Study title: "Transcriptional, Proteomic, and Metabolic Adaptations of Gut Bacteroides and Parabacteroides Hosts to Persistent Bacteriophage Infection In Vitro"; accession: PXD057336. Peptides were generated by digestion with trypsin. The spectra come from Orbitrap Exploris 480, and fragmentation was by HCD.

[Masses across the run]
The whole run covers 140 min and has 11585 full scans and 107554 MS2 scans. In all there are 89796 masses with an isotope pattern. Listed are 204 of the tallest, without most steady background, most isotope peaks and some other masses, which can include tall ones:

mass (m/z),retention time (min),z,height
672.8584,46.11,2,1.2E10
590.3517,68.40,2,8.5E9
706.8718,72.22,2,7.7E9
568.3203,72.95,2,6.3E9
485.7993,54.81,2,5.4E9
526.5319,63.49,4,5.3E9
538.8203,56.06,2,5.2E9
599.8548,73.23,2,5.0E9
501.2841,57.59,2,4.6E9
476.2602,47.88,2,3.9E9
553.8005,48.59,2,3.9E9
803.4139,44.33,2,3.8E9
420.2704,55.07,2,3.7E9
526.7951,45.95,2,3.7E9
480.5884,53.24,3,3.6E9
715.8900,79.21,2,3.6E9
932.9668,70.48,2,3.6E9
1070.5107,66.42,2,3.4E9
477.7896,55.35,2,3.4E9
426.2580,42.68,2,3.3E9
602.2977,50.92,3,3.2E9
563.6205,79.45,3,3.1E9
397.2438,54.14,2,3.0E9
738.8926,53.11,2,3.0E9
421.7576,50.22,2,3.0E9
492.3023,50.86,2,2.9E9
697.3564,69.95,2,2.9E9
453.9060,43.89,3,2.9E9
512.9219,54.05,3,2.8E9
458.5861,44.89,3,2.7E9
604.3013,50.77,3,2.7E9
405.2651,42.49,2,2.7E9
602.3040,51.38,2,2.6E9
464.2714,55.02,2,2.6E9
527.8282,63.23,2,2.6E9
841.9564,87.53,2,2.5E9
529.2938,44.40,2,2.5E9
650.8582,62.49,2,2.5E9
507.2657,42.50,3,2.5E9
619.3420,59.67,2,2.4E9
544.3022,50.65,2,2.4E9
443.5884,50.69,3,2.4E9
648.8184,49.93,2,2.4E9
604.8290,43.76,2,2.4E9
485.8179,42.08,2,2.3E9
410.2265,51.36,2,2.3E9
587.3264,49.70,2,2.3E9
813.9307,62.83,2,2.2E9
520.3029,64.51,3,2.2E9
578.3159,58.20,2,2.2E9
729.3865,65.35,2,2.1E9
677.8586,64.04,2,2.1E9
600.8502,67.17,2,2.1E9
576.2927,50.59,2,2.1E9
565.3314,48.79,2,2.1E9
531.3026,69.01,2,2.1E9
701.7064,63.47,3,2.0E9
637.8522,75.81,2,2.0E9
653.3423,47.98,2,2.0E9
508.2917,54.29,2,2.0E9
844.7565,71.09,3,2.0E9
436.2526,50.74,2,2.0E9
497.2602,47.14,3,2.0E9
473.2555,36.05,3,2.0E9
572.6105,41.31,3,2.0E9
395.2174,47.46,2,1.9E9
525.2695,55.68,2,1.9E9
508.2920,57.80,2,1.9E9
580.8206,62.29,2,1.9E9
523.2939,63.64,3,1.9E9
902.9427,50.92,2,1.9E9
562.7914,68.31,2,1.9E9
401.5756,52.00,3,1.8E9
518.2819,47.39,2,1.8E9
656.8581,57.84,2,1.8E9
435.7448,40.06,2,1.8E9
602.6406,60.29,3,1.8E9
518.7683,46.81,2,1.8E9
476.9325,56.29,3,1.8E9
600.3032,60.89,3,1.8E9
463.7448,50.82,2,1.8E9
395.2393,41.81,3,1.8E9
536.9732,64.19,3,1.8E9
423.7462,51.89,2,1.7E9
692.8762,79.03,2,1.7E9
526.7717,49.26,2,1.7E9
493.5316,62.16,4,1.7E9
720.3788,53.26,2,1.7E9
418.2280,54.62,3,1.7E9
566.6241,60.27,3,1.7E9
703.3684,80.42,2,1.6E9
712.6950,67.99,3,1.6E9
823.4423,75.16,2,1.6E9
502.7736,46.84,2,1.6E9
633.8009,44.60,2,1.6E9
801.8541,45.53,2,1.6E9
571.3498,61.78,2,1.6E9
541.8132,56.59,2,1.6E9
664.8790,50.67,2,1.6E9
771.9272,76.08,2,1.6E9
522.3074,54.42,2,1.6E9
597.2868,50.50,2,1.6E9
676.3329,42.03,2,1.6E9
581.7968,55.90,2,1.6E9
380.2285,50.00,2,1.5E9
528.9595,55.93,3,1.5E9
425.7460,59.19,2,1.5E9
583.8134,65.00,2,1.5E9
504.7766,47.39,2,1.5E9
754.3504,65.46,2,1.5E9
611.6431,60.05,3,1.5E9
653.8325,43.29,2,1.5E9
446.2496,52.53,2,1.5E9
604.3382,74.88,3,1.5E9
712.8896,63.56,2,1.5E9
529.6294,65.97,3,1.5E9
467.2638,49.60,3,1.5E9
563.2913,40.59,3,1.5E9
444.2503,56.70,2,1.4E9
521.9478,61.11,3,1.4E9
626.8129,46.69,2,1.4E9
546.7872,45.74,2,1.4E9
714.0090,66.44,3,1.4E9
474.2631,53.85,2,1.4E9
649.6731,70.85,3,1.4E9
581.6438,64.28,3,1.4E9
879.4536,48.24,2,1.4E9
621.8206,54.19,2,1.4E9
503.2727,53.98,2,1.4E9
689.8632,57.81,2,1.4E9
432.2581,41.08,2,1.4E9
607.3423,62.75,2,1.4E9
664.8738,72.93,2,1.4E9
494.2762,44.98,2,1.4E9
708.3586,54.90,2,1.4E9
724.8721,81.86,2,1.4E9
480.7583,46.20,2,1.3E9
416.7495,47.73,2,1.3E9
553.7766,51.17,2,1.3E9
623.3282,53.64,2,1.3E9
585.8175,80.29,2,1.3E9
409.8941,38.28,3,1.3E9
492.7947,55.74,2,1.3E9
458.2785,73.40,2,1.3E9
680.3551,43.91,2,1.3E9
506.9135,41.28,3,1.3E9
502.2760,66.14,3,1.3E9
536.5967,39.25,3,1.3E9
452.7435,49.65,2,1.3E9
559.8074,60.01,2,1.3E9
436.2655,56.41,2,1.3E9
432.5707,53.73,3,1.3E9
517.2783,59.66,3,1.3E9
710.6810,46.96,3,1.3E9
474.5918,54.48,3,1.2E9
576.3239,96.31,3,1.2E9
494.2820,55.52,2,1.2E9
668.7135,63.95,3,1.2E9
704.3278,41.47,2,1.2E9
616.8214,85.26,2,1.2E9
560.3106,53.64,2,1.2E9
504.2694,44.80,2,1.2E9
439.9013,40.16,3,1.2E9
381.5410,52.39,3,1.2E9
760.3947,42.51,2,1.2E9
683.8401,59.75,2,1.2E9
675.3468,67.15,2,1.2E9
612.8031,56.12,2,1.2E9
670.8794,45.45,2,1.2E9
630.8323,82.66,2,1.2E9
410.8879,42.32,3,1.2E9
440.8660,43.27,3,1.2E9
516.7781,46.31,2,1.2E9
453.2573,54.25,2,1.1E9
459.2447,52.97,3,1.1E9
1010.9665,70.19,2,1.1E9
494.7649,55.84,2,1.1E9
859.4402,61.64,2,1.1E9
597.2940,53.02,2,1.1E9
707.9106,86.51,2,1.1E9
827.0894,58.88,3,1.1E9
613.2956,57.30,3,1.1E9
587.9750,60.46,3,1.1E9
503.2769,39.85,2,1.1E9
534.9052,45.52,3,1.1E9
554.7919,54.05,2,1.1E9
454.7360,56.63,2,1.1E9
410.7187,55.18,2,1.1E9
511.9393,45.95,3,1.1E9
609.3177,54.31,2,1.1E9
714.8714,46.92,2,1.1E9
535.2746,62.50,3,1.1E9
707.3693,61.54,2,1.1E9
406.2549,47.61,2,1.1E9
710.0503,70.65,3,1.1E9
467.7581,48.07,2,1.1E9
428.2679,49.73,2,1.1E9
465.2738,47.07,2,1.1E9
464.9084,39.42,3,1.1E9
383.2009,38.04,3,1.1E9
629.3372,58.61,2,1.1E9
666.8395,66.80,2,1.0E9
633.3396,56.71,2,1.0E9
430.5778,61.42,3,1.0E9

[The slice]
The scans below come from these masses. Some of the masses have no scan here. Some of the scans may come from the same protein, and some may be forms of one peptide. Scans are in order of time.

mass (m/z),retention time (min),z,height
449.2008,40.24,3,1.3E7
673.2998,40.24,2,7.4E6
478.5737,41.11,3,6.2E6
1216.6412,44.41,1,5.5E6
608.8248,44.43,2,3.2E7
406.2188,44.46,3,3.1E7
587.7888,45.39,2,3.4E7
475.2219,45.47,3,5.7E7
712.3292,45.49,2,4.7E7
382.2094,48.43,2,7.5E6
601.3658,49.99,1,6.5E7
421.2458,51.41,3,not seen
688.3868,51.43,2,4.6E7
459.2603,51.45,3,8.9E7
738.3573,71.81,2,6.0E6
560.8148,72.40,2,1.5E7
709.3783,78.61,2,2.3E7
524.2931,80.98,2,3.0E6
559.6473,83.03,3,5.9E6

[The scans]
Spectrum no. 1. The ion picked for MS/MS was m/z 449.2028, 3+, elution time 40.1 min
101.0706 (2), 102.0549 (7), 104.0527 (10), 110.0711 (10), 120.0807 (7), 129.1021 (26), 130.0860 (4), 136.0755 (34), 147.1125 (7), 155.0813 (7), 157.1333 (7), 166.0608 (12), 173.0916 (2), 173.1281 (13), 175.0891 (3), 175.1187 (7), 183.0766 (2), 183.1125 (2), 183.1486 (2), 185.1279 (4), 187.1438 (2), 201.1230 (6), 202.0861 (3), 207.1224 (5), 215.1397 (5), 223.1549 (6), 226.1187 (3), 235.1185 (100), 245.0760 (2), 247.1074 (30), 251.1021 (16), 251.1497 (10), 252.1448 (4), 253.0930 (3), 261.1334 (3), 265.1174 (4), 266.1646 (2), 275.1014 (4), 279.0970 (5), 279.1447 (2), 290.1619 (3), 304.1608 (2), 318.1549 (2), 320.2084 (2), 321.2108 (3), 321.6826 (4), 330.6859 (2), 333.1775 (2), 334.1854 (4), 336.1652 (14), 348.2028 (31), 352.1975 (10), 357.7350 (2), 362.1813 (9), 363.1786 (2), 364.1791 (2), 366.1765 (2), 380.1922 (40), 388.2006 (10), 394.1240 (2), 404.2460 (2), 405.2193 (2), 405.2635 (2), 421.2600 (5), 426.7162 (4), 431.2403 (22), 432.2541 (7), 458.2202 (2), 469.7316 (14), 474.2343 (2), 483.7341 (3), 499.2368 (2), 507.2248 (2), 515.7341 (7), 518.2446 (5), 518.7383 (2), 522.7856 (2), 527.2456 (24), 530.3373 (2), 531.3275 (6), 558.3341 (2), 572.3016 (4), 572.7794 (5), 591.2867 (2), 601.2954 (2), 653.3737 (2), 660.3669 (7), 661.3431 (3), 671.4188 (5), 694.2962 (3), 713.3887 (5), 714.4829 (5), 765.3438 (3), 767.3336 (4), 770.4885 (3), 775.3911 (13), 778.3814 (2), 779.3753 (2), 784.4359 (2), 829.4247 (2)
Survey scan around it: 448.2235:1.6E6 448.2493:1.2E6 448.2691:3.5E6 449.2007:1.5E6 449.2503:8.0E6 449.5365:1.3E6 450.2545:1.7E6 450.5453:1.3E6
Matched peaks: 175.1187 y1, 304.1608 y2, 432.2541 y3, 531.3275 y4, 266.1646 y4^2+, 660.3669 y5, 330.6859 y5^2+, 775.3911 y6, 388.2006 y6^2+, 469.7316 y7^2+, 527.2456 y8^2+, 321.6826 y5-18^2+, 518.2446 y8-18^2+, 275.1014 b2-18, 102.0549 a1, 265.1174 a2, 394.1240 DYD internal, 136.0755 imm Y
Best hit: EYDYDEVKER (confidence 0.99)
Source protein: Polysaccharide biosynthesis protein (EAJ06_13015, A0A3E4I5G9, Bacteroides intestinalis)

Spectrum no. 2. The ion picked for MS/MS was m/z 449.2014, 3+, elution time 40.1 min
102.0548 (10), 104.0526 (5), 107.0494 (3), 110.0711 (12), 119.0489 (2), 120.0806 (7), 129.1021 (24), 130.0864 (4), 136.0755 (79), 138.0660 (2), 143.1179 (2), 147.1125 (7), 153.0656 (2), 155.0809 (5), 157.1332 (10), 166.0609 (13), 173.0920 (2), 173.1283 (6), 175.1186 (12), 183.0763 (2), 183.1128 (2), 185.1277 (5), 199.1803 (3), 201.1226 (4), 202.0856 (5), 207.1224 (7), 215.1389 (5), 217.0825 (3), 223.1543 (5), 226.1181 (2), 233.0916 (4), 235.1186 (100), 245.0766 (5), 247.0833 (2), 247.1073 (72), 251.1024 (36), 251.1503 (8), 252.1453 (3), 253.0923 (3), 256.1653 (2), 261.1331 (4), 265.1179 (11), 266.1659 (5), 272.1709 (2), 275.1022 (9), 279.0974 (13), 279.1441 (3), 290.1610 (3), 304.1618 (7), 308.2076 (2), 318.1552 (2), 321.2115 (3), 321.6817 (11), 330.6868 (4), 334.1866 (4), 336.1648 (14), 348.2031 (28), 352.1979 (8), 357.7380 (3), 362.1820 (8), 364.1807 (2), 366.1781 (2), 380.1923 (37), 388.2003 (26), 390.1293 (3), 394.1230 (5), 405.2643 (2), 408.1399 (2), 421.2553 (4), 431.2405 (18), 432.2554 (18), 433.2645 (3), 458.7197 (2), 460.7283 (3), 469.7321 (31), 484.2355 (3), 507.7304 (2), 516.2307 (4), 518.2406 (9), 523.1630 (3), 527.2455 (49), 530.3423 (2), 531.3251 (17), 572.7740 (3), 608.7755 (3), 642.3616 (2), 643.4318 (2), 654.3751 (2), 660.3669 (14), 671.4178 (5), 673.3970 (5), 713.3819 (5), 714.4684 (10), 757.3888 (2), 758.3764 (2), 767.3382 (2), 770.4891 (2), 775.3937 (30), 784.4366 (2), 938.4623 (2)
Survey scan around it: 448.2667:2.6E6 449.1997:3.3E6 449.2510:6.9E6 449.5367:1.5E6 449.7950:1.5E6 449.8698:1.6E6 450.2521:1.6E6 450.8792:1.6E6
Same precursor as scan 1 and at about the same time. Shared peaks include that scan's y4, y4^2+, y5, y5^2+, y6, y6^2+, y7^2+ and y8^2+.
Matched peaks: 175.1186 y1, 304.1618 y2, 432.2554 y3, 531.3251 y4, 266.1659 y4^2+, 660.3669 y5, 330.6868 y5^2+, 775.3937 y6, 388.2003 y6^2+, 938.4623 y7, 469.7321 y7^2+, 527.2455 y8^2+, 608.7755 y9^2+, 408.1399 b3, 642.3616 y5-18, 321.6817 y5-18^2+, 757.3888 y6-18, 460.7283 y7-18^2+, 518.2406 y8-18^2+, 275.1022 b2-18, 390.1293 b3-18, 102.0548 a1, 265.1179 a2, 394.1230 DYD internal, 523.1630 DYDE internal, 136.0755 imm Y
Best hit: EYDYDEVKER (confidence 0.99)
Source protein: Polysaccharide biosynthesis protein (EAJ06_13015, A0A3E4I5G9, Bacteroides intestinalis)

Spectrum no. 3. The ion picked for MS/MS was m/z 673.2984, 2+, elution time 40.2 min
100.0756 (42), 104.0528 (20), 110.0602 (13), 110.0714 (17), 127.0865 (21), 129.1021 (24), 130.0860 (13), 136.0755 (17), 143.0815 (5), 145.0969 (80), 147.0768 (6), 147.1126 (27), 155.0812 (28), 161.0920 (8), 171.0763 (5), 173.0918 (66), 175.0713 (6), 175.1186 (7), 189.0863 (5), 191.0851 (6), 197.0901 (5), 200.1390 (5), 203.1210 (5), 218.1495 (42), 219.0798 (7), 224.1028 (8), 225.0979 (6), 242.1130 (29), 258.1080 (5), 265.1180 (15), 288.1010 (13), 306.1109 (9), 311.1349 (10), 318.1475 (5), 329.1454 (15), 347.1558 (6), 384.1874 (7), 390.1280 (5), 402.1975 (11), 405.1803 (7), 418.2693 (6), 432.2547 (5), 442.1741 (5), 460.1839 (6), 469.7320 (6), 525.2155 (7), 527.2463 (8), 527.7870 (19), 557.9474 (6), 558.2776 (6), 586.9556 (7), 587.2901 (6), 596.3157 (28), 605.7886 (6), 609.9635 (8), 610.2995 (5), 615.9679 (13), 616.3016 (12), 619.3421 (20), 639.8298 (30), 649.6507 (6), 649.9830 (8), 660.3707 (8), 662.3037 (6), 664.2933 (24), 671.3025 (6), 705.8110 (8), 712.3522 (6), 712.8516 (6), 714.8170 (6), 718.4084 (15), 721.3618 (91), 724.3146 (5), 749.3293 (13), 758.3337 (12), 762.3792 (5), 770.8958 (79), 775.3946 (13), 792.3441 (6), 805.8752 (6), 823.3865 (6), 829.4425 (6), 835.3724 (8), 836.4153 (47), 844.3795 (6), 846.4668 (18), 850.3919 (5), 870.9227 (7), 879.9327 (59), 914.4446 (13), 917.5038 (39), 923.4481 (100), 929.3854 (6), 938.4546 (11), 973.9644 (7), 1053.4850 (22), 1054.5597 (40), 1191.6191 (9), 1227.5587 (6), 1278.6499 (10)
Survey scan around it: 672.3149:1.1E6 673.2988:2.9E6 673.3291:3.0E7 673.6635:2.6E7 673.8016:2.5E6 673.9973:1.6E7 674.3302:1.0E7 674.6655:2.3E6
Same neutral mass as scan 2, at another charge and at about the same time. Recurring here: that scan's y1, y3, y5, y6, y7, y7^2+ and y8^2+.
Matched peaks: 175.1186 y1, 432.2547 y3, 660.3707 y5, 775.3946 y6, 938.4546 y7, 469.7320 y7^2+, 1053.4850 y8, 527.2463 y8^2+, 390.1280 b3-18, 265.1180 a2, 664.2933 parent-18^2+, 136.0755 imm Y
Best hit: EYDYDEVKER (confidence 0.90)
Source protein: Polysaccharide biosynthesis protein (EAJ06_13015, A0A3E4I5G9, Bacteroides intestinalis)
Further peaks fit a co-eluting peptide: ATSSMVYSHHAQVSNSIAK [z=3] - 147.1126 y1, 173.0918 b2, 218.1495 y2, 347.1558 b4, 619.3421 y6, 718.4084 y7, 846.4668 y8, 917.5038 y9, 1054.5597 y10, 1191.6191 y11, 1278.6499 y12

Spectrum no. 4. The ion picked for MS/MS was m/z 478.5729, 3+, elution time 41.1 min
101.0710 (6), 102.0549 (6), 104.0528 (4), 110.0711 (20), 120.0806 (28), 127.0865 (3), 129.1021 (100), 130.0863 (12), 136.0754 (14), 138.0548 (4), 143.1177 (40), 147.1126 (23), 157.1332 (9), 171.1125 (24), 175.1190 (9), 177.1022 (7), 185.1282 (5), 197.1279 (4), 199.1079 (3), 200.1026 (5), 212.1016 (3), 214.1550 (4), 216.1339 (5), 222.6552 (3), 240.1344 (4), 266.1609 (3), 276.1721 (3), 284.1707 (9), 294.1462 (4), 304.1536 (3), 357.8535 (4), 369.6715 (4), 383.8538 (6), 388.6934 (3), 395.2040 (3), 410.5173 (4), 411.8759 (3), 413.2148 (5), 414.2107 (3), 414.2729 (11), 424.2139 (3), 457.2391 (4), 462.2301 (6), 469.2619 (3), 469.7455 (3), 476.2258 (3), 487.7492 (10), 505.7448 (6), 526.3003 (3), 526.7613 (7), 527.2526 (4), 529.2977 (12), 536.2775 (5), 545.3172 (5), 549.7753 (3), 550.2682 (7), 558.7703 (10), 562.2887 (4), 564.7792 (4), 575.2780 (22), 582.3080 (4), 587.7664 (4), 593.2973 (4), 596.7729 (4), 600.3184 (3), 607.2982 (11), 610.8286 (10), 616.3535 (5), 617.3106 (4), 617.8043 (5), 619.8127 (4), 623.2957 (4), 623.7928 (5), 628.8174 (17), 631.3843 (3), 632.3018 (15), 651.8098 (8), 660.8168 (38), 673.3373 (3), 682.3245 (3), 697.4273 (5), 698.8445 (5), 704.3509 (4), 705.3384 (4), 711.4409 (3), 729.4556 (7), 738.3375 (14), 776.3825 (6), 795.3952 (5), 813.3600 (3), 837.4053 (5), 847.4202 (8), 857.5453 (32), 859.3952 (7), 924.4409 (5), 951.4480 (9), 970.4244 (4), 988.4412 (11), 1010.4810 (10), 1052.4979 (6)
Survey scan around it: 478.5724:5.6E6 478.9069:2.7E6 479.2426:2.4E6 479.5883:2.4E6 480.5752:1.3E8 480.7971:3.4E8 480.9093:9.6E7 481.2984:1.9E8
Matched peaks: 175.1190 y1, 607.2982 y5, 304.1536 y5^2+, 738.3375 y6, 369.6715 y6^2+, 837.4053 y7, 951.4480 y8, 476.2258 y8^2+, 1052.4979 y9, 575.2780 y10^2+, 383.8538 y10^3+, 632.3018 y11^2+, 171.1125 b2, 623.2957 y11-18^2+, 623.7928 y11-17^2+, 143.1177 a2, 104.0528 imm M
Best hit: AVNPTNVMGC(+57.02)SKR (confidence 0.99)
Source protein: Polysaccharide biosynthesis protein (EAJ06_13015, A0A3E4I5G9, Bacteroides intestinalis)
Further peaks fit a co-eluting peptide: LGFKEGEM(+15.99)IEHK [z=3] - 147.1126 y1, 284.1707 y2, 413.2148 y3, 526.3003 y4, 673.3373 y5, 859.3952 y7, 988.4412 y8

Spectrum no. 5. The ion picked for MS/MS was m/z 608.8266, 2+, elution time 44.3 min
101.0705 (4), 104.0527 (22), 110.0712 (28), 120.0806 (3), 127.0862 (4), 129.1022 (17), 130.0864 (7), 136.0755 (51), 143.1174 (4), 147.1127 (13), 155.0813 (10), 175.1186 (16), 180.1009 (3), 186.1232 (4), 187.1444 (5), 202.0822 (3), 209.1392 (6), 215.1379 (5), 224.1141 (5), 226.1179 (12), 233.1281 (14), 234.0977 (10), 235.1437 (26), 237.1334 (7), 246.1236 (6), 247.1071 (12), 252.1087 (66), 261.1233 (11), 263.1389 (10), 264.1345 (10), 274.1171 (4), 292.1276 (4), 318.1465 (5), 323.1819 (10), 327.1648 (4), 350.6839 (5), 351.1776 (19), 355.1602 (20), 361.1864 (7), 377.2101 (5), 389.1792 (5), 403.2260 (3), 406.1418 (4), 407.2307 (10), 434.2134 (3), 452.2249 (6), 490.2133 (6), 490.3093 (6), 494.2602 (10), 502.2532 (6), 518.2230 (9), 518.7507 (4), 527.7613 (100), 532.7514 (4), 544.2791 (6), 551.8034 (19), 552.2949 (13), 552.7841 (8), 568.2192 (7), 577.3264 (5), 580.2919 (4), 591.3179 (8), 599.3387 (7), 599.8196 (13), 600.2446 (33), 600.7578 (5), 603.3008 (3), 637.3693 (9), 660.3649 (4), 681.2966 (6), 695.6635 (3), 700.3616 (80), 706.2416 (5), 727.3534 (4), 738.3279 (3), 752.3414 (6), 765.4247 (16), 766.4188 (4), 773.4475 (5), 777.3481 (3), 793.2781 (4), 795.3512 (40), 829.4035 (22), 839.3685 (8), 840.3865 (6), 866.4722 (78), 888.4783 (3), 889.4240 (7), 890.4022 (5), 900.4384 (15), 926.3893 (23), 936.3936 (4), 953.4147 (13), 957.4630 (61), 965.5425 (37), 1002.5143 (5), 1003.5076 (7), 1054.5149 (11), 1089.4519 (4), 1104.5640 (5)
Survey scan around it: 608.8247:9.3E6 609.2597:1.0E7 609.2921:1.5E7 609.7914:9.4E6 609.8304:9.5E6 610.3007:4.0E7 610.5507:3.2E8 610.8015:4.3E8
Matched peaks: 175.1186 y1, 377.2101 y3, 637.3693 y5, 765.4247 y6, 866.4722 y7, 965.5425 y8, 551.8034 y9^2+, 252.1087 b3, 351.1776 b4, 452.2249 b5, 727.3534 b7, 234.0977 b3-18, 434.2134 b5-18, 224.1141 a3, 323.1819 a4, 599.8196 parent-18^2+, 101.0705 imm Q, 110.0712 imm H, 120.0806 imm F
Best hit: GGHVTQFITTR (confidence 0.99)
Source protein: Polysaccharide biosynthesis protein (EAJ06_13015, A0A3E4I5G9, Bacteroides intestinalis)
Further peaks fit a co-eluting peptide: YPGAEPAEVER [z=2] - 261.1233 b2, 318.1465 b3, 389.1792 b4, 518.2230 b5, 700.3616 y6, 829.4035 y7, 900.4384 y8, 957.4630 y9, 1054.5149 y10

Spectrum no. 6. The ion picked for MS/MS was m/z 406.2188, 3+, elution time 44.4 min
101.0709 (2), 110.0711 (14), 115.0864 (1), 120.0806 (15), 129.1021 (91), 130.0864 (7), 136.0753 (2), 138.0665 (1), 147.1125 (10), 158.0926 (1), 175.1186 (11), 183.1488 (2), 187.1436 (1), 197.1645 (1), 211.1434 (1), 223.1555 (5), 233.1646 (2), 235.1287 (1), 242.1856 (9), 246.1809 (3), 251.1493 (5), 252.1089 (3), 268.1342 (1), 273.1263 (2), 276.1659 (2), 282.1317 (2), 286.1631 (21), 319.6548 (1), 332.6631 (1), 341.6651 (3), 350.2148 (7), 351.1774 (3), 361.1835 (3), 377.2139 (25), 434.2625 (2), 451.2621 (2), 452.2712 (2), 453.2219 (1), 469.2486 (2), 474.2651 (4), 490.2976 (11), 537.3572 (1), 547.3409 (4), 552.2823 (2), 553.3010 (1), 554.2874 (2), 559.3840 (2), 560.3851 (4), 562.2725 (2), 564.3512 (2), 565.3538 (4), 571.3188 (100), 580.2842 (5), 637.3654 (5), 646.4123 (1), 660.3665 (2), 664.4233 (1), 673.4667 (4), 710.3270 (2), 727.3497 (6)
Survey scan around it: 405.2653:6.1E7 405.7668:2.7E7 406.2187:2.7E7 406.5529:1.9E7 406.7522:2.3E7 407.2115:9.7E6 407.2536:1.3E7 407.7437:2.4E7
The same neutral mass as scan 5, in a different charge state and at about the same time. Recurring here: scan 5's b3, b4, b7, y1, y3 and y5.
Matched peaks: 175.1186 y1, 276.1659 y2, 377.2139 y3, 490.2976 y4, 637.3654 y5, 252.1089 b3, 351.1774 b4, 580.2842 b6, 727.3497 b7, 158.0926 y1-17, 474.2651 y8-18^2+, 562.2725 b6-18, 282.1317 b6-17^2+, 710.3270 b7-17, 101.0709 imm Q, 110.0711 imm H, 120.0806 imm F
Best hit: GGHVTQFITTR (confidence 0.99)
Source protein: Polysaccharide biosynthesis protein (EAJ06_13015, A0A3E4I5G9, Bacteroides intestinalis)

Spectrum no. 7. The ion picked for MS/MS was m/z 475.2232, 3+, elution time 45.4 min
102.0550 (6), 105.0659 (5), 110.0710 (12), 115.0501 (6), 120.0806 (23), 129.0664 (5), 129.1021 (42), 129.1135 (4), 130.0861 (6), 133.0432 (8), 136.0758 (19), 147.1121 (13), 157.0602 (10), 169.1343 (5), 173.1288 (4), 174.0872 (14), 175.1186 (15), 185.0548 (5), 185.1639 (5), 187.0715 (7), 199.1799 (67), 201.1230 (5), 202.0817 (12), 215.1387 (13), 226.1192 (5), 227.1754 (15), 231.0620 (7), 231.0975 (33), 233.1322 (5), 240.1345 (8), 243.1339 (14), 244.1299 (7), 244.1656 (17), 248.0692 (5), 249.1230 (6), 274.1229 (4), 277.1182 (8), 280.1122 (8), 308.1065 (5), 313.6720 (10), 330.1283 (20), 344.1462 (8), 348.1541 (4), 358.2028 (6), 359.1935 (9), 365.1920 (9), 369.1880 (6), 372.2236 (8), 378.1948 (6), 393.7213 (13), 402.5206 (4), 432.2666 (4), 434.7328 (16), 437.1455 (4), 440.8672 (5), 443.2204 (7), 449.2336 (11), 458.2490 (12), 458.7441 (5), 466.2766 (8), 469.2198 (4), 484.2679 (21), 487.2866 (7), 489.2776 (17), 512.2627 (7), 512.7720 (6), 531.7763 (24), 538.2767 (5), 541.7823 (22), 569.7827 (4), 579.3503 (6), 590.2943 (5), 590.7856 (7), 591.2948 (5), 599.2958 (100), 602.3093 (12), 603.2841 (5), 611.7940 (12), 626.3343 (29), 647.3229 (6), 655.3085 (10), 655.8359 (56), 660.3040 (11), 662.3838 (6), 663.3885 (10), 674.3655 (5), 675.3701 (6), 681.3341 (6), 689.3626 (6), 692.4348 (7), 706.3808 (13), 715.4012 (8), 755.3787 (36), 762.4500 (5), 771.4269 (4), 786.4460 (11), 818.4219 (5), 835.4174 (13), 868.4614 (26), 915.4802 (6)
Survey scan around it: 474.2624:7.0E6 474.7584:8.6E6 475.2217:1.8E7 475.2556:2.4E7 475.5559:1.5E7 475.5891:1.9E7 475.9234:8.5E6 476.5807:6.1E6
Matched peaks: 231.0975 y2, 359.1935 y3, 487.2866 y4, 602.3093 y5, 715.4012 y6, 358.2028 y6^2+, 786.4460 y7, 393.7213 y7^2+, 915.4802 y8, 458.2490 y8^2+, 531.7763 y9^2+, 611.7940 y10^2+, 655.3085 y11^2+, 202.0817 b2, 449.2336 y8-18^2+, 603.2841 y10-17^2+, 185.0548 b2-17, 174.0872 a2, 469.2198 parent-18^3+, 348.1541 FEA internal, 372.2236 DKK internal, 437.1455 C(+57.02)FE internal, 102.0550 imm E, 120.0806 imm F, 133.0432 imm C(cam)
Best hit: NSC(+57.02)FEALDKKPD (confidence 0.99)
Source protein: Polysaccharide biosynthesis protein (EAJ06_13015, A0A3E4I5G9, Bacteroides intestinalis)
Further peaks fit a co-eluting peptide: IIDDVLEHGKER [z=3] - 175.1186 y1, 227.1754 b2, 489.2776 y4, 626.3343 y5, 755.3787 y6, 868.4614 y7

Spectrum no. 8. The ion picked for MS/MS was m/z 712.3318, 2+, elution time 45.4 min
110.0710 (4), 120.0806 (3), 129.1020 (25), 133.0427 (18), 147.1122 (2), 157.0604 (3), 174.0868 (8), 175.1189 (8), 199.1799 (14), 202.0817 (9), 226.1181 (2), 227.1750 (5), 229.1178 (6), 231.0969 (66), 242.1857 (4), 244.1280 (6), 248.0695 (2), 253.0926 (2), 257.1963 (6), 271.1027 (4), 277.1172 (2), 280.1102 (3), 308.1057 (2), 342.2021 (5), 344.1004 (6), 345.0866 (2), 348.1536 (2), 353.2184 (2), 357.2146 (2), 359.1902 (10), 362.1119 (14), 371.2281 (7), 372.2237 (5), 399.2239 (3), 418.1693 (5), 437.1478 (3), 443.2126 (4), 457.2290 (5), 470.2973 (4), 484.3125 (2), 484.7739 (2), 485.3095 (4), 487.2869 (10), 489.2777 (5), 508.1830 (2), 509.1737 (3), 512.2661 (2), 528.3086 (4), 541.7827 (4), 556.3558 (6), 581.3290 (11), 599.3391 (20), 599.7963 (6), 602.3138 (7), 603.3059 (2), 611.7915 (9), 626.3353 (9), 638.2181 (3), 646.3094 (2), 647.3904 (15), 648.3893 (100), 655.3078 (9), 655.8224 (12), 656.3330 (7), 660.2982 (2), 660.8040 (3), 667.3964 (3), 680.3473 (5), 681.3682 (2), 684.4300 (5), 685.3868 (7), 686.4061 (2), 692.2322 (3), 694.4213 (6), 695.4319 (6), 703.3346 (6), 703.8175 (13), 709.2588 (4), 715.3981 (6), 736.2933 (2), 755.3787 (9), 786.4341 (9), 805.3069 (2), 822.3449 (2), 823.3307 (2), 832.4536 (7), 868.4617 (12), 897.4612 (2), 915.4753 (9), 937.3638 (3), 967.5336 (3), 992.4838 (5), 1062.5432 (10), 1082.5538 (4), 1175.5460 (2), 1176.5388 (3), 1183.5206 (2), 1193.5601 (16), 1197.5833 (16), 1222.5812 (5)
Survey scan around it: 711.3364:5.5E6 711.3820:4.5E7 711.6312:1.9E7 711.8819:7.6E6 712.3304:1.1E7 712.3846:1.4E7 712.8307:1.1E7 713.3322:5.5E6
The same neutral mass as scan 7, at another charge and at about the same time. Shared peaks include that scan's y3, y4, y5, y6, y7, y8, y10^2+ and y11^2+.
Matched peaks: 231.0969 y2, 359.1902 y3, 487.2869 y4, 602.3138 y5, 715.3981 y6, 786.4341 y7, 915.4753 y8, 1062.5432 y9, 1222.5812 y10, 611.7915 y10^2+, 655.3078 y11^2+, 202.0817 b2, 362.1119 b3, 638.2181 b5, 709.2588 b6, 822.3449 b7, 937.3638 b8, 1193.5601 b10, 897.4612 y8-18, 344.1004 b3-18, 345.0866 b3-17, 692.2322 b6-17, 1175.5460 b10-18, 1176.5388 b10-17, 174.0868 a2, 703.8175 parent-17^2+, 348.1536 FEA internal, 357.2146 LDK internal, 372.2237 DKK internal, 437.1478 C(+57.02)FE internal, 485.3095 LDKK internal, 508.1830 C(+57.02)FEA internal, 120.0806 imm F, 133.0427 imm C(cam)
Best hit: NSC(+57.02)FEALDKKPD (confidence 0.99)
Source protein: Polysaccharide biosynthesis protein (EAJ06_13015, A0A3E4I5G9, Bacteroides intestinalis)
Further peaks fit a co-eluting peptide: IIDDVLEHGKER [z=2] - 175.1189 y1, 227.1750 b2, 342.2021 b3, 457.2290 b4, 489.2777 y4, 626.3353 y5, 755.3787 y6, 868.4617 y7, 967.5336 y8, 1082.5538 y9, 1197.5833 y10

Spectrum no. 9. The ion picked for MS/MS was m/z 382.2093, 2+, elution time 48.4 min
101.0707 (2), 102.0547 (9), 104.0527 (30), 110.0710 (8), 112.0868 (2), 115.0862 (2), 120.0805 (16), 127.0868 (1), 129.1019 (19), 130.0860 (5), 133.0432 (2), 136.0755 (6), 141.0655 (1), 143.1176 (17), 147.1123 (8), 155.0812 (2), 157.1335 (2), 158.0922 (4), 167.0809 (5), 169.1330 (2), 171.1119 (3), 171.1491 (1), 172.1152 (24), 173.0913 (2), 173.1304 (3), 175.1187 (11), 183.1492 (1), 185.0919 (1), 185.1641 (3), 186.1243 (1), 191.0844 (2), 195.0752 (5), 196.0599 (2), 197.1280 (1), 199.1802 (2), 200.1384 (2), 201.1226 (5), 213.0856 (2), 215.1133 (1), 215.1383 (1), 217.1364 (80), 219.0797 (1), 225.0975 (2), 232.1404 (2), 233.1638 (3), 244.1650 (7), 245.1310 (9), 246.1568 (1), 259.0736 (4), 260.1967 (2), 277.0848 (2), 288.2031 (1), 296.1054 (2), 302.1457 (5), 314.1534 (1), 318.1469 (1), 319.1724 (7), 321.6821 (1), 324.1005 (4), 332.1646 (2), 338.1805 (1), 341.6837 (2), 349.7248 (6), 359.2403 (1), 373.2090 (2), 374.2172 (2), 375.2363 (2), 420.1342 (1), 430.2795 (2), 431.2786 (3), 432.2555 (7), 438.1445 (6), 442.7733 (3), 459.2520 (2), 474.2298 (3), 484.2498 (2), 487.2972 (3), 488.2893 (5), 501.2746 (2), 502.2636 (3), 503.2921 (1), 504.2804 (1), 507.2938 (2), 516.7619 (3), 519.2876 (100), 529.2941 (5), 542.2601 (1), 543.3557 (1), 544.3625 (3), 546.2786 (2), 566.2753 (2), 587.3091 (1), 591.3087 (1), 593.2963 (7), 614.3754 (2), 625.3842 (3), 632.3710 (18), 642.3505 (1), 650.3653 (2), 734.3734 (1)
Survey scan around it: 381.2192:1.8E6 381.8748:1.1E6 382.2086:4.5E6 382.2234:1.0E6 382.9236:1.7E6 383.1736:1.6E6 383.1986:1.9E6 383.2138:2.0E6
Matched peaks: 175.1187 y1, 232.1404 y2, 319.1724 y3, 432.2555 y4, 519.2876 y5, 632.3710 y6, 245.1310 b2, 332.1646 b3, 158.0922 y1-17, 215.1133 y2-17, 302.1457 y3-17, 501.2746 y5-18, 502.2636 y5-17, 314.1534 b3-18, 217.1364 a2, 201.1226 IS internal, 104.0527 imm M, 112.0868 imm R-17
Best hit: MISLSGR (confidence 0.99)
Source protein: Polysaccharide biosynthesis protein (EAJ06_13015, A0A3E4I5G9, Bacteroides intestinalis)

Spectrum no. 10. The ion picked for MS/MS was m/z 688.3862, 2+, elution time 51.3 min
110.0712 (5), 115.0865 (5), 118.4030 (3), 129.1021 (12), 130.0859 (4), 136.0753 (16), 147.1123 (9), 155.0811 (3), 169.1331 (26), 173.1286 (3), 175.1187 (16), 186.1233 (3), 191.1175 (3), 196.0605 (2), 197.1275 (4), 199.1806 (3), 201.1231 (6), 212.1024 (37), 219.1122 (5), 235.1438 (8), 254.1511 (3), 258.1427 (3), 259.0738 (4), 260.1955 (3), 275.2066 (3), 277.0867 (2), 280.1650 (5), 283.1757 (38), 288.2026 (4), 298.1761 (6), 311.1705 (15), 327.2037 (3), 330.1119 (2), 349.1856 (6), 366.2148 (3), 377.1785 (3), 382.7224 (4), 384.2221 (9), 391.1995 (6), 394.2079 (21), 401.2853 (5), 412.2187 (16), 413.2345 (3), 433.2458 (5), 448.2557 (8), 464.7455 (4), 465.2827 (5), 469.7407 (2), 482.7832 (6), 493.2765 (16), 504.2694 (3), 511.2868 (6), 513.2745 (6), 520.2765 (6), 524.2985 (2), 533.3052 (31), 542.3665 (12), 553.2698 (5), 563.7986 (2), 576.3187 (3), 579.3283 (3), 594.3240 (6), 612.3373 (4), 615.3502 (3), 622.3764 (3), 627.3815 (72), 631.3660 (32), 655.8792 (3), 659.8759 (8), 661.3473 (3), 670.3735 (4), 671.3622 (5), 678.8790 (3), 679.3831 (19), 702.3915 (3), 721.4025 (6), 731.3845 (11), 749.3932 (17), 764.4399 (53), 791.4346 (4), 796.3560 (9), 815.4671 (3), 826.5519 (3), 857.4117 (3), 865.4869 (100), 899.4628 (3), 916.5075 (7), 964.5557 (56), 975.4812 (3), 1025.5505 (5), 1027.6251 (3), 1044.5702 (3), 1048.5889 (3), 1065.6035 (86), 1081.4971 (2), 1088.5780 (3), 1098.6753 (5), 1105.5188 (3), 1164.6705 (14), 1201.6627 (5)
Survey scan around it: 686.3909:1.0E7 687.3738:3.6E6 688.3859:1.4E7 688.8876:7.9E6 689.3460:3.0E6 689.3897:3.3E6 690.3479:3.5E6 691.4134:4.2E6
Matched peaks: 175.1187 y1, 288.2026 y2, 401.2853 y3, 627.3815 y5, 764.4399 y6, 382.7224 y6^2+, 865.4869 y7, 433.2458 y7^2+, 964.5557 y8, 482.7832 y8^2+, 1065.6035 y9, 533.3052 y9^2+, 1164.6705 y10, 631.3660 y11^2+, 659.8759 y12^2+, 212.1024 b3, 311.1705 b4, 412.2187 b5, 511.2868 b6, 612.3373 b7, 749.3932 b8, 975.4812 b10, 1088.5780 b11, 1201.6627 b12, 524.2985 y9-18^2+, 394.2079 b5-18, 493.2765 b6-18, 594.3240 b7-18, 731.3845 b8-18, 283.1757 a4, 384.2221 a5, 721.4025 a8, 679.3831 parent-18^2+, 155.0811 GP internal, 169.1331 PV-28 internal, 173.1286 VT-28 internal, 197.1275 PV internal, 201.1231 VT internal, 254.1511 GPV internal, 280.1650 PVT-18 internal, 298.1761 PVT internal, 110.0712 imm H
Best hit: GGPVTVTHPEIIR (confidence 0.99)
Source protein: Polysaccharide biosynthesis protein (EAJ06_13015, A0A3E4I5G9, Bacteroides intestinalis)

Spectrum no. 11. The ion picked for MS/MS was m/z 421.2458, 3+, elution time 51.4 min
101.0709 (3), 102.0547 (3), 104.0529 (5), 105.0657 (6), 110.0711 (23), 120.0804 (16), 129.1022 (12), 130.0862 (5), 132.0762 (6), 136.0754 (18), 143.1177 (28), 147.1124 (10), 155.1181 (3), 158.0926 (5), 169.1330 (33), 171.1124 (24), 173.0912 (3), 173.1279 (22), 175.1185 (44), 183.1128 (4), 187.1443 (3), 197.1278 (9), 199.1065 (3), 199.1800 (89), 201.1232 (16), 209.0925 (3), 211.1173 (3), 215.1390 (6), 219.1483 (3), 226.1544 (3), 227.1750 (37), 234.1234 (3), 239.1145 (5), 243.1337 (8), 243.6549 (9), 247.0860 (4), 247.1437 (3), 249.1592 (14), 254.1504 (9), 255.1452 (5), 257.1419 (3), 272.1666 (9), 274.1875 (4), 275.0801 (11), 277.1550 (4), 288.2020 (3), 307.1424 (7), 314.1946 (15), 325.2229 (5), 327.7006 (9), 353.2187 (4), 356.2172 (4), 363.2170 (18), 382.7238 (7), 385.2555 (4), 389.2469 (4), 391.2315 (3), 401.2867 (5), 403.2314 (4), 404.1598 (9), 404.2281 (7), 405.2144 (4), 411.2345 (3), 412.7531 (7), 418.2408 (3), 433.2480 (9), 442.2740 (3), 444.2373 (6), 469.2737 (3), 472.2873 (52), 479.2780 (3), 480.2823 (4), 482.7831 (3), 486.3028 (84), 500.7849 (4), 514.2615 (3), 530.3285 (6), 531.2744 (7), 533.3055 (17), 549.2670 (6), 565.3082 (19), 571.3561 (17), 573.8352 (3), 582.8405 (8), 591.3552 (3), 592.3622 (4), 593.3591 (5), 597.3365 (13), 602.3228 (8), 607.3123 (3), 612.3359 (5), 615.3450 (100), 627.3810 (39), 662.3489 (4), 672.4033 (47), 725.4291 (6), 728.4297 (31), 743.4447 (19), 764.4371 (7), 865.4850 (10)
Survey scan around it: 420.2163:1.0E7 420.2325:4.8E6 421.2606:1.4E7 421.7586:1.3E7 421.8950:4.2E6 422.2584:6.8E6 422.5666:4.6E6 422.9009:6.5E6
Compared with scan 10, the neutral mass is about 114.04 Da lighter. Shared peaks include that scan's y3, y5, y6, y6^2+, y7, y7^2+, y8^2+ and y9^2+. Shifted by that mass: scan 10's b4 to 197.1278 (b2 here).
Matched peaks: 175.1185 y1, 288.2020 y2, 401.2867 y3, 530.3285 y4, 627.3810 y5, 314.1946 y5^2+, 764.4371 y6, 382.7238 y6^2+, 865.4850 y7, 433.2480 y7^2+, 482.7831 y8^2+, 533.3055 y9^2+, 582.8405 y10^2+, 197.1278 b2, 158.0926 y1-17, 573.8352 y10-18^2+, 480.2823 b5-18, 169.1330 a2, 356.2172 EII internal, 102.0547 imm E, 110.0711 imm H
Best hit: PVTVTHPEIIR (confidence 0.99)
Source protein: Polysaccharide biosynthesis protein (EAJ06_13015, A0A3E4I5G9, Bacteroides intestinalis)

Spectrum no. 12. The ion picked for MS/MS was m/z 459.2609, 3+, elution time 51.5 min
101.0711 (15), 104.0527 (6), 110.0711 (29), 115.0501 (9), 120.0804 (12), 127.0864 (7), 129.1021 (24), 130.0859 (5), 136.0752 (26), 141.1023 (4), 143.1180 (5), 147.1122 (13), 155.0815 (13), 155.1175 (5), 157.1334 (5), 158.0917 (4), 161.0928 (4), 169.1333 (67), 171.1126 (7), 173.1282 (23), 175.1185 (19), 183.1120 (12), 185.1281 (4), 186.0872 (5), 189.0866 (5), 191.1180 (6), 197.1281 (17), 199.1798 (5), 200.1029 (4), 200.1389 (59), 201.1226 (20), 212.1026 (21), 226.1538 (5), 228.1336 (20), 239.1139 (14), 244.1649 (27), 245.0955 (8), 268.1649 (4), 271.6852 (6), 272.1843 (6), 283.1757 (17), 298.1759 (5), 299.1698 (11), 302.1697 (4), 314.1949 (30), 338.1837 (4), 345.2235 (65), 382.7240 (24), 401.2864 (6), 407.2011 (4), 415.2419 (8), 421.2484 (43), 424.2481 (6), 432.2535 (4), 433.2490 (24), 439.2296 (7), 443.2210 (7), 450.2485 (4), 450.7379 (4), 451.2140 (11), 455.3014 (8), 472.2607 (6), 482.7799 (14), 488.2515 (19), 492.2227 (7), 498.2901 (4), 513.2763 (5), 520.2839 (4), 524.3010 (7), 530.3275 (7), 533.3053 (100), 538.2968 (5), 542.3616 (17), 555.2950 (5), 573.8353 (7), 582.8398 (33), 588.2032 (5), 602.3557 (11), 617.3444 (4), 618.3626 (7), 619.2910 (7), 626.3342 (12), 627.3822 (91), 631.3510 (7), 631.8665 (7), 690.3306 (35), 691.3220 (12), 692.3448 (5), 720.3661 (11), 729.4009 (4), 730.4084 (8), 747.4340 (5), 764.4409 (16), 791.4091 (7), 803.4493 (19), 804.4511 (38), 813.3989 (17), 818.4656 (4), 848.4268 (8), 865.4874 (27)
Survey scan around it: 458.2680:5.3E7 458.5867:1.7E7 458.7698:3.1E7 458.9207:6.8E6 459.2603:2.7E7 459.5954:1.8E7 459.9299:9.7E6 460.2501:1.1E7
The same neutral mass as scan 10, at another charge and at about the same time. Shared peaks include scan 10's y3, y5, y6, y6^2+, y7, y7^2+, y8^2+ and y9^2+.
Matched peaks: 175.1185 y1, 401.2864 y3, 530.3275 y4, 627.3822 y5, 314.1949 y5^2+, 764.4409 y6, 382.7240 y6^2+, 865.4874 y7, 433.2490 y7^2+, 482.7799 y8^2+, 533.3053 y9^2+, 582.8398 y10^2+, 421.2484 y11^3+, 115.0501 b2, 212.1026 b3, 488.2515 b10^2+, 158.0917 y1-17, 524.3010 y9-18^2+, 573.8353 y10-18^2+, 298.1759 PVT internal, 302.1697 TVT internal, 338.1837 VTH internal, 439.2296 TVTH internal, 498.2901 PVTVT internal, 110.0711 imm H
Best hit: GGPVTVTHPEIIR (confidence 0.99)
Source protein: Polysaccharide biosynthesis protein (EAJ06_13015, A0A3E4I5G9, Bacteroides intestinalis)

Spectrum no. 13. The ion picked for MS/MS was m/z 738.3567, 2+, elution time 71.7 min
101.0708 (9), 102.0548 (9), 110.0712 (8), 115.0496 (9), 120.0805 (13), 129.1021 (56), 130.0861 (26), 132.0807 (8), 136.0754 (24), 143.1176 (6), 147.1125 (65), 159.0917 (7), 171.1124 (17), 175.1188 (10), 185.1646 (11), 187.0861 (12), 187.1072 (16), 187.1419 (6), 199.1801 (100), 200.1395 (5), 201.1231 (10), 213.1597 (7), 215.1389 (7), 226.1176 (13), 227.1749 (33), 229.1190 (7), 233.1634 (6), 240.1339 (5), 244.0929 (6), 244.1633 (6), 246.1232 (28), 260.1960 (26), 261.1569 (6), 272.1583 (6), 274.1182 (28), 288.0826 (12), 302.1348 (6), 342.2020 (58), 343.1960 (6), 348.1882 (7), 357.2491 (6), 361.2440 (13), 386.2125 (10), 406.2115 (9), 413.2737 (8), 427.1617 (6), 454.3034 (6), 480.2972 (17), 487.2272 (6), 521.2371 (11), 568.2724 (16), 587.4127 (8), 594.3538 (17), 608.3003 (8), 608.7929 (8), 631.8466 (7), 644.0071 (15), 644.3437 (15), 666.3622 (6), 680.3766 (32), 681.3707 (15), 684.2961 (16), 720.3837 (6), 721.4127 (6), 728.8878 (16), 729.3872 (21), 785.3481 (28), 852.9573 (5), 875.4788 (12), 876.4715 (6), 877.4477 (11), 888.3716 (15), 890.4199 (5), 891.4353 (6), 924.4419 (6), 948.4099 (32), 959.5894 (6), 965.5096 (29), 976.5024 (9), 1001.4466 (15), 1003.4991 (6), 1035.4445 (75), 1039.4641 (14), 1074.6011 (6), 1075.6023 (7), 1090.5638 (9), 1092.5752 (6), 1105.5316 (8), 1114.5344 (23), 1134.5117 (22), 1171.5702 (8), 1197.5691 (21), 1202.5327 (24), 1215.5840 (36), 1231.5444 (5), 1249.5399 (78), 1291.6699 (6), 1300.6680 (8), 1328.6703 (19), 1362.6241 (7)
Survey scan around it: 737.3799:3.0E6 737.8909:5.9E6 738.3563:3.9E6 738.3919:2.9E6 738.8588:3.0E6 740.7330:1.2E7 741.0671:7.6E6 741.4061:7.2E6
Matched peaks: 147.1125 y1, 406.2115 y3, 521.2371 y4, 684.2961 y5, 785.3481 y6, 948.4099 y7, 1035.4445 y8, 1134.5117 y9, 1249.5399 y10, 1362.6241 y11, 227.1749 b2, 342.2020 b3, 129.1021 y1-18, 130.0861 y1-17, 199.1801 a2, 302.1348 DVS internal, 101.0708 imm Q, 136.0754 imm Y
Best hit: LIDVSYTYDQMK (confidence 0.99)
Source protein: Polysaccharide biosynthesis protein (EAJ06_13015, A0A3E4I5G9, Bacteroides intestinalis)
Further peaks fit a co-eluting peptide: VAIPQVNSIESTVSSSKEPLK [z=3] - 171.1124 b2, 260.1960 y2, 357.2491 y3, 875.4788 y8, 1075.6023 y10, 1291.6699 y12

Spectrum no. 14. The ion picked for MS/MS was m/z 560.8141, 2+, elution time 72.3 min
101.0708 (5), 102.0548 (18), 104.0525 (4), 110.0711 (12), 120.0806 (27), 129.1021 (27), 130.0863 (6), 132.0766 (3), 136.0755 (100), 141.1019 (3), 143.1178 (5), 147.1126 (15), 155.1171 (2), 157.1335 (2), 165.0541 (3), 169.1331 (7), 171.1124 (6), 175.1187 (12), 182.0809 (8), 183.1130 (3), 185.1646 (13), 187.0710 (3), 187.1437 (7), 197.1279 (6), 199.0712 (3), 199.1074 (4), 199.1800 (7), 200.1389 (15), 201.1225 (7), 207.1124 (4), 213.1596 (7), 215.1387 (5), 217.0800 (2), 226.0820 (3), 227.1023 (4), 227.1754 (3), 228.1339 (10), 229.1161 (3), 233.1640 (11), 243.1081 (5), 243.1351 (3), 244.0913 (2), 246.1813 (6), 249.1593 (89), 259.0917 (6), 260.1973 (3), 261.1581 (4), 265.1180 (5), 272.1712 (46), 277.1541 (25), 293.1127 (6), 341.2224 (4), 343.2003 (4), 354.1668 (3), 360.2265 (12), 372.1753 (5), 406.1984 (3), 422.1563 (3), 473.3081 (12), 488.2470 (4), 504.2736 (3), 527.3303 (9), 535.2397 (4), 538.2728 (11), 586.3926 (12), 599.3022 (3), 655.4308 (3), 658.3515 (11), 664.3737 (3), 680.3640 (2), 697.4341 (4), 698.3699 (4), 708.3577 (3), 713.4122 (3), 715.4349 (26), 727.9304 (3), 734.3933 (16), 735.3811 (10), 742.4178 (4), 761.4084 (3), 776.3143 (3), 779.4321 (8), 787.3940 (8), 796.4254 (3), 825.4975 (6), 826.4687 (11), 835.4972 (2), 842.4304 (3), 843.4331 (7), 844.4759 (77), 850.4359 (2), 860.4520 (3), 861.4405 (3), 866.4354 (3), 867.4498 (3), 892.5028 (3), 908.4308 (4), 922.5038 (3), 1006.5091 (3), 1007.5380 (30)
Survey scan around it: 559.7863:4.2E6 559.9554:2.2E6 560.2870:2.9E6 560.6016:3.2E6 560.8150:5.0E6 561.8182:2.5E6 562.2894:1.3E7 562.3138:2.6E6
Matched peaks: 147.1126 y1, 246.1813 y2, 360.2265 y3, 473.3081 y4, 586.3926 y5, 715.4349 y6, 844.4759 y7, 1007.5380 y8, 504.2736 y8^2+, 277.1541 b2, 406.1984 b3, 535.2397 b4, 761.4084 b6, 129.1021 y1-18, 130.0863 y1-17, 343.2003 y3-17, 826.4687 y7-18, 249.1593 a2, 199.1800 LL-28 internal, 200.1389 LN-28 internal, 215.1387 EL-28 internal, 227.1754 LL internal, 228.1339 LN internal, 243.1351 EL internal, 259.0917 EE internal, 265.1180 YE-28 internal, 293.1127 YE internal, 354.1668 EEL-18 internal, 372.1753 EEL internal, 422.1563 YEE internal, 102.0548 imm E, 136.0755 imm Y
Best hit: LYEELLNVK (confidence 0.99)
Source protein: Polysaccharide biosynthesis protein (EAJ06_13015, A0A3E4I5G9, Bacteroides intestinalis)

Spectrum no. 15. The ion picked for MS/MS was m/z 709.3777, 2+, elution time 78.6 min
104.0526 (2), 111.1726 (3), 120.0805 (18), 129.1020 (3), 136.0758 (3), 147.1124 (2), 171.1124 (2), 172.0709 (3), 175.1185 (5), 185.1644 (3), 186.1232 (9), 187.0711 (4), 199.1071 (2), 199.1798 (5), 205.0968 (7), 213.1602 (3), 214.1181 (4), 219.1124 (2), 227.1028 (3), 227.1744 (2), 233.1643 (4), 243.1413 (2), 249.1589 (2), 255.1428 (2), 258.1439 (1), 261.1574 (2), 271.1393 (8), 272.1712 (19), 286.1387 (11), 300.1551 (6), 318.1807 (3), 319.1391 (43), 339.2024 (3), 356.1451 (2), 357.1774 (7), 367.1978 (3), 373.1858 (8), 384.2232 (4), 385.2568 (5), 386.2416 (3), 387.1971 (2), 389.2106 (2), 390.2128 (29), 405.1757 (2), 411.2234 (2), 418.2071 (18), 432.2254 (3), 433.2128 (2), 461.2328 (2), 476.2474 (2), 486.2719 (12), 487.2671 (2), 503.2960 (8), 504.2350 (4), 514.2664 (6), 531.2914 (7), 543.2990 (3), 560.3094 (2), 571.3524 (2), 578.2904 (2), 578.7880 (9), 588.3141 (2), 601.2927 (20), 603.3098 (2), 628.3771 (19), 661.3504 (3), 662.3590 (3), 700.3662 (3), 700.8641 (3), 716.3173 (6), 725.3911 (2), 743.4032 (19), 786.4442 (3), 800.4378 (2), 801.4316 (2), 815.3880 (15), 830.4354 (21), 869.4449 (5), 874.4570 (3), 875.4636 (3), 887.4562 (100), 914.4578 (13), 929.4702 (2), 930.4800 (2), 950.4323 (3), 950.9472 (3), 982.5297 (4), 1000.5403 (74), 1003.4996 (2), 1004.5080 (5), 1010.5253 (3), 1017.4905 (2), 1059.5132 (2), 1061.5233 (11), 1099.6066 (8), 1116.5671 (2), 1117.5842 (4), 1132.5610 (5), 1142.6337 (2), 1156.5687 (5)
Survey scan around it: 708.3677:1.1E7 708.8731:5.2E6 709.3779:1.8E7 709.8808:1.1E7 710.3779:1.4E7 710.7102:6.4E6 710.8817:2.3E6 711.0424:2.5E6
Matched peaks: 175.1185 y1, 272.1712 y2, 385.2568 y3, 571.3524 y5, 628.3771 y6, 743.4032 y7, 830.4354 y8, 887.4562 y9, 1000.5403 y10, 1099.6066 y11, 205.0968 b2, 319.1391 b3, 418.2071 b4, 531.2914 b5, 588.3141 b6, 255.1428 y2-17, 725.3911 y7-18, 869.4449 y9-18, 982.5297 y10-18, 514.2664 b5-17, 390.2128 a4, 503.2960 a5, 700.3662 parent-18^2+, 700.8641 parent-17^2+, 171.1124 LG internal, 172.0709 GN internal, 185.1644 VL-28 internal, 186.1232 NV-28 internal, 213.1602 VL internal, 214.1181 NV internal, 258.1439 LGS internal, 271.1393 GNV internal, 384.2232 GNVL internal, 120.0805 imm F
Best hit: FGNVLGSN(+0.98)GSVIPR (confidence 0.99)
Source protein: Polysaccharide biosynthesis protein (EAJ06_13015, A0A3E4I5G9, Bacteroides intestinalis)

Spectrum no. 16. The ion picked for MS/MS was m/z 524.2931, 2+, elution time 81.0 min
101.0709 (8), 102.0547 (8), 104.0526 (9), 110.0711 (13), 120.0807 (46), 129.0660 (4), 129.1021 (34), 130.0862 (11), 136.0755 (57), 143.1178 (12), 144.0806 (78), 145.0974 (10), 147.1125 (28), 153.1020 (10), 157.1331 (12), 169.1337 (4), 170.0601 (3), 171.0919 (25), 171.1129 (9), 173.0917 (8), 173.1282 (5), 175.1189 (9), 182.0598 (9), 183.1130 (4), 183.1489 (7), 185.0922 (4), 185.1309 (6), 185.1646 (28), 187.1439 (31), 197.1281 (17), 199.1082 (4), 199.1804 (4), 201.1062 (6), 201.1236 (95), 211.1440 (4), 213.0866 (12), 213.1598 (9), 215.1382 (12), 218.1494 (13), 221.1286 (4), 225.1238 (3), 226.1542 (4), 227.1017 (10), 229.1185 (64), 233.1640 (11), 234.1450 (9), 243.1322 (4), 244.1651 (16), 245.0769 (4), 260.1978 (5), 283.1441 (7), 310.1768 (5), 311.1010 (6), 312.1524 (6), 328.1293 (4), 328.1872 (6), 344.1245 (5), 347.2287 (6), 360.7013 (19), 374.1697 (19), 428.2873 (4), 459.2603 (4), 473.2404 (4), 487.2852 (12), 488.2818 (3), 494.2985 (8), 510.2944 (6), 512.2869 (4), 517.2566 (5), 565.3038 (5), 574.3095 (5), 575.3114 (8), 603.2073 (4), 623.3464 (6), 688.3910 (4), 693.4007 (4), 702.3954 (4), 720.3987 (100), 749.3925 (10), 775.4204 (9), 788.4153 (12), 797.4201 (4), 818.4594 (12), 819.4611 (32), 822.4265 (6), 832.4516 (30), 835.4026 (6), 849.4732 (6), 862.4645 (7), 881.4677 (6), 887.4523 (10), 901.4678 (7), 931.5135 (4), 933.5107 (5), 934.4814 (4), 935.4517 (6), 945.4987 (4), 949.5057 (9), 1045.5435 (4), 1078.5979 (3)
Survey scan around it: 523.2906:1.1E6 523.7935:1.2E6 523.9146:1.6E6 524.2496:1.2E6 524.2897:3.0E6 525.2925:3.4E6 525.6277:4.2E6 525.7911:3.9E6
Matched peaks: 147.1125 y1, 234.1450 y2, 347.2287 y3, 494.2985 y4, 623.3464 y5, 720.3987 y6, 360.7013 y6^2+, 819.4611 y7, 229.1185 b2, 328.1872 b3, 901.4678 b8, 129.1021 y1-18, 130.0862 y1-17, 310.1768 b3-18, 201.1236 a2, 374.1697 PEF internal, 473.2404 VPEF internal, 102.0547 imm E, 120.0807 imm F
Best hit: DIVPEFISK (confidence 0.90)
Source protein: Polysaccharide biosynthesis protein (EAJ06_13015, A0A3E4I5G9, Bacteroides intestinalis)

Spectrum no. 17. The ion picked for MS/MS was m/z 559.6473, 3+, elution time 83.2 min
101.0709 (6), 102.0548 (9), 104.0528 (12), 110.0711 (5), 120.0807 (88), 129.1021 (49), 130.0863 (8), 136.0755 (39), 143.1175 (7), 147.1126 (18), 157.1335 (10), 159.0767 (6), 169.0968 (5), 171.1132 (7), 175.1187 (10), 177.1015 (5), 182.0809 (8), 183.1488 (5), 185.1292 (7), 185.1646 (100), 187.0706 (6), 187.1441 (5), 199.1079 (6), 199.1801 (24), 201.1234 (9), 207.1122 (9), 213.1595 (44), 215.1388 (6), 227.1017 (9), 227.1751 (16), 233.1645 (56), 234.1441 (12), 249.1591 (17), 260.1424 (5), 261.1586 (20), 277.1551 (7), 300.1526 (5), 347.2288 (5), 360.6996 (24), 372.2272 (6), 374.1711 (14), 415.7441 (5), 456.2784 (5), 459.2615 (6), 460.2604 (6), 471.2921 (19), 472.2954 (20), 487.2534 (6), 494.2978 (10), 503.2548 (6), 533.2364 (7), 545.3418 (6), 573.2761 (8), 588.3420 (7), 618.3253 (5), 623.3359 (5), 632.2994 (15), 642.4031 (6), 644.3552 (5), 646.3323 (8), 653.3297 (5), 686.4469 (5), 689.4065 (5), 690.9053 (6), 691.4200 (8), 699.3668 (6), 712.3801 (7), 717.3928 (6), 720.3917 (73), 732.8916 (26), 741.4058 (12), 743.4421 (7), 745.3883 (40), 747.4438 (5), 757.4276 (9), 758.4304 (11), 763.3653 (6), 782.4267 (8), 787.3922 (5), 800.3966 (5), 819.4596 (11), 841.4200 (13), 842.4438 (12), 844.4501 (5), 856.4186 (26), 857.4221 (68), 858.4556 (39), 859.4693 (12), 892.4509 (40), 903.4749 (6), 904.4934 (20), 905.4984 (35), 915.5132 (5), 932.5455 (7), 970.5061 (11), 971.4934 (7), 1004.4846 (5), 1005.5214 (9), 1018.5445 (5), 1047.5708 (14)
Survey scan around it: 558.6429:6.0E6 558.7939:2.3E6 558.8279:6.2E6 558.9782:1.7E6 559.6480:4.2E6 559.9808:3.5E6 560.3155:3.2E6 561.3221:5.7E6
Relative to scan 16, this peptide measures about 629.35 Da heavier. Recurring here: that scan's y1, y2, y3, y4, y5, y6, y6^2+ and y7.
Matched peaks: 147.1126 y1, 234.1441 y2, 347.2288 y3, 494.2978 y4, 623.3359 y5, 720.3917 y6, 360.6996 y6^2+, 819.4596 y7, 932.5455 y8, 1047.5708 y9, 588.3420 y10^2+, 732.8916 y13^2+, 782.4267 y14^2+, 213.1595 b2, 745.3883 b7, 129.1021 y1-18, 130.0863 y1-17, 915.5132 y8-17, 185.1646 a2, 717.3928 a7, 374.1711 PEF internal, 456.2784 KDIV internal, 487.2534 PEFI internal, 102.0548 imm E, 104.0528 imm M, 120.0807 imm F
Best hit: IVSAMKDIVPEFISK (confidence 0.99)
Source protein: Polysaccharide biosynthesis protein (EAJ06_13015, A0A3E4I5G9, Bacteroides intestinalis)

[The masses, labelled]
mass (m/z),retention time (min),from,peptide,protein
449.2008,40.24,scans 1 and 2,EYDYDEVKER,Polysaccharide biosynthesis protein (A0A3E4I5G9)
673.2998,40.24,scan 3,EYDYDEVKER,Polysaccharide biosynthesis protein (A0A3E4I5G9)
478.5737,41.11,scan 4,AVNPTNVMGC(+57.02)SKR,Polysaccharide biosynthesis protein (A0A3E4I5G9)
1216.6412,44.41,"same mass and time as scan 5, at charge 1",GGHVTQFITTR,Polysaccharide biosynthesis protein (A0A3E4I5G9)
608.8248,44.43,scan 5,GGHVTQFITTR,Polysaccharide biosynthesis protein (A0A3E4I5G9)
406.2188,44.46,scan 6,GGHVTQFITTR,Polysaccharide biosynthesis protein (A0A3E4I5G9)
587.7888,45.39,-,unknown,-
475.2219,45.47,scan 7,NSC(+57.02)FEALDKKPD,Polysaccharide biosynthesis protein (A0A3E4I5G9)
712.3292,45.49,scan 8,NSC(+57.02)FEALDKKPD,Polysaccharide biosynthesis protein (A0A3E4I5G9)
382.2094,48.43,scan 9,MISLSGR,Polysaccharide biosynthesis protein (A0A3E4I5G9)
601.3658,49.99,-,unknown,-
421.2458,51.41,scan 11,PVTVTHPEIIR,Polysaccharide biosynthesis protein (A0A3E4I5G9)
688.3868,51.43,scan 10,GGPVTVTHPEIIR,Polysaccharide biosynthesis protein (A0A3E4I5G9)
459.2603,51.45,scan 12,GGPVTVTHPEIIR,Polysaccharide biosynthesis protein (A0A3E4I5G9)
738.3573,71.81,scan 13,LIDVSYTYDQMK,Polysaccharide biosynthesis protein (A0A3E4I5G9)
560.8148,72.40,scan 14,LYEELLNVK,Polysaccharide biosynthesis protein (A0A3E4I5G9)
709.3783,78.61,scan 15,FGNVLGSN(+0.98)GSVIPR,Polysaccharide biosynthesis protein (A0A3E4I5G9)
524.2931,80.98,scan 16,DIVPEFISK,Polysaccharide biosynthesis protein (A0A3E4I5G9)
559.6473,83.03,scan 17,IVSAMKDIVPEFISK,Polysaccharide biosynthesis protein (A0A3E4I5G9)

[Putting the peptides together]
- Scans 1, 2, 3, 4, 5, 6, 7, 8, 9, 10, 11, 12, 13, 14, 15, 16 and 17: 12 peptides of Polysaccharide biosynthesis protein (EAJ06_13015, A0A3E4I5G9, Bacteroides intestinalis). These scans cover residues 421-433, 450-474, 482-494, 536-542, 558-566, 584-593 and 597-635 of its 635 residues.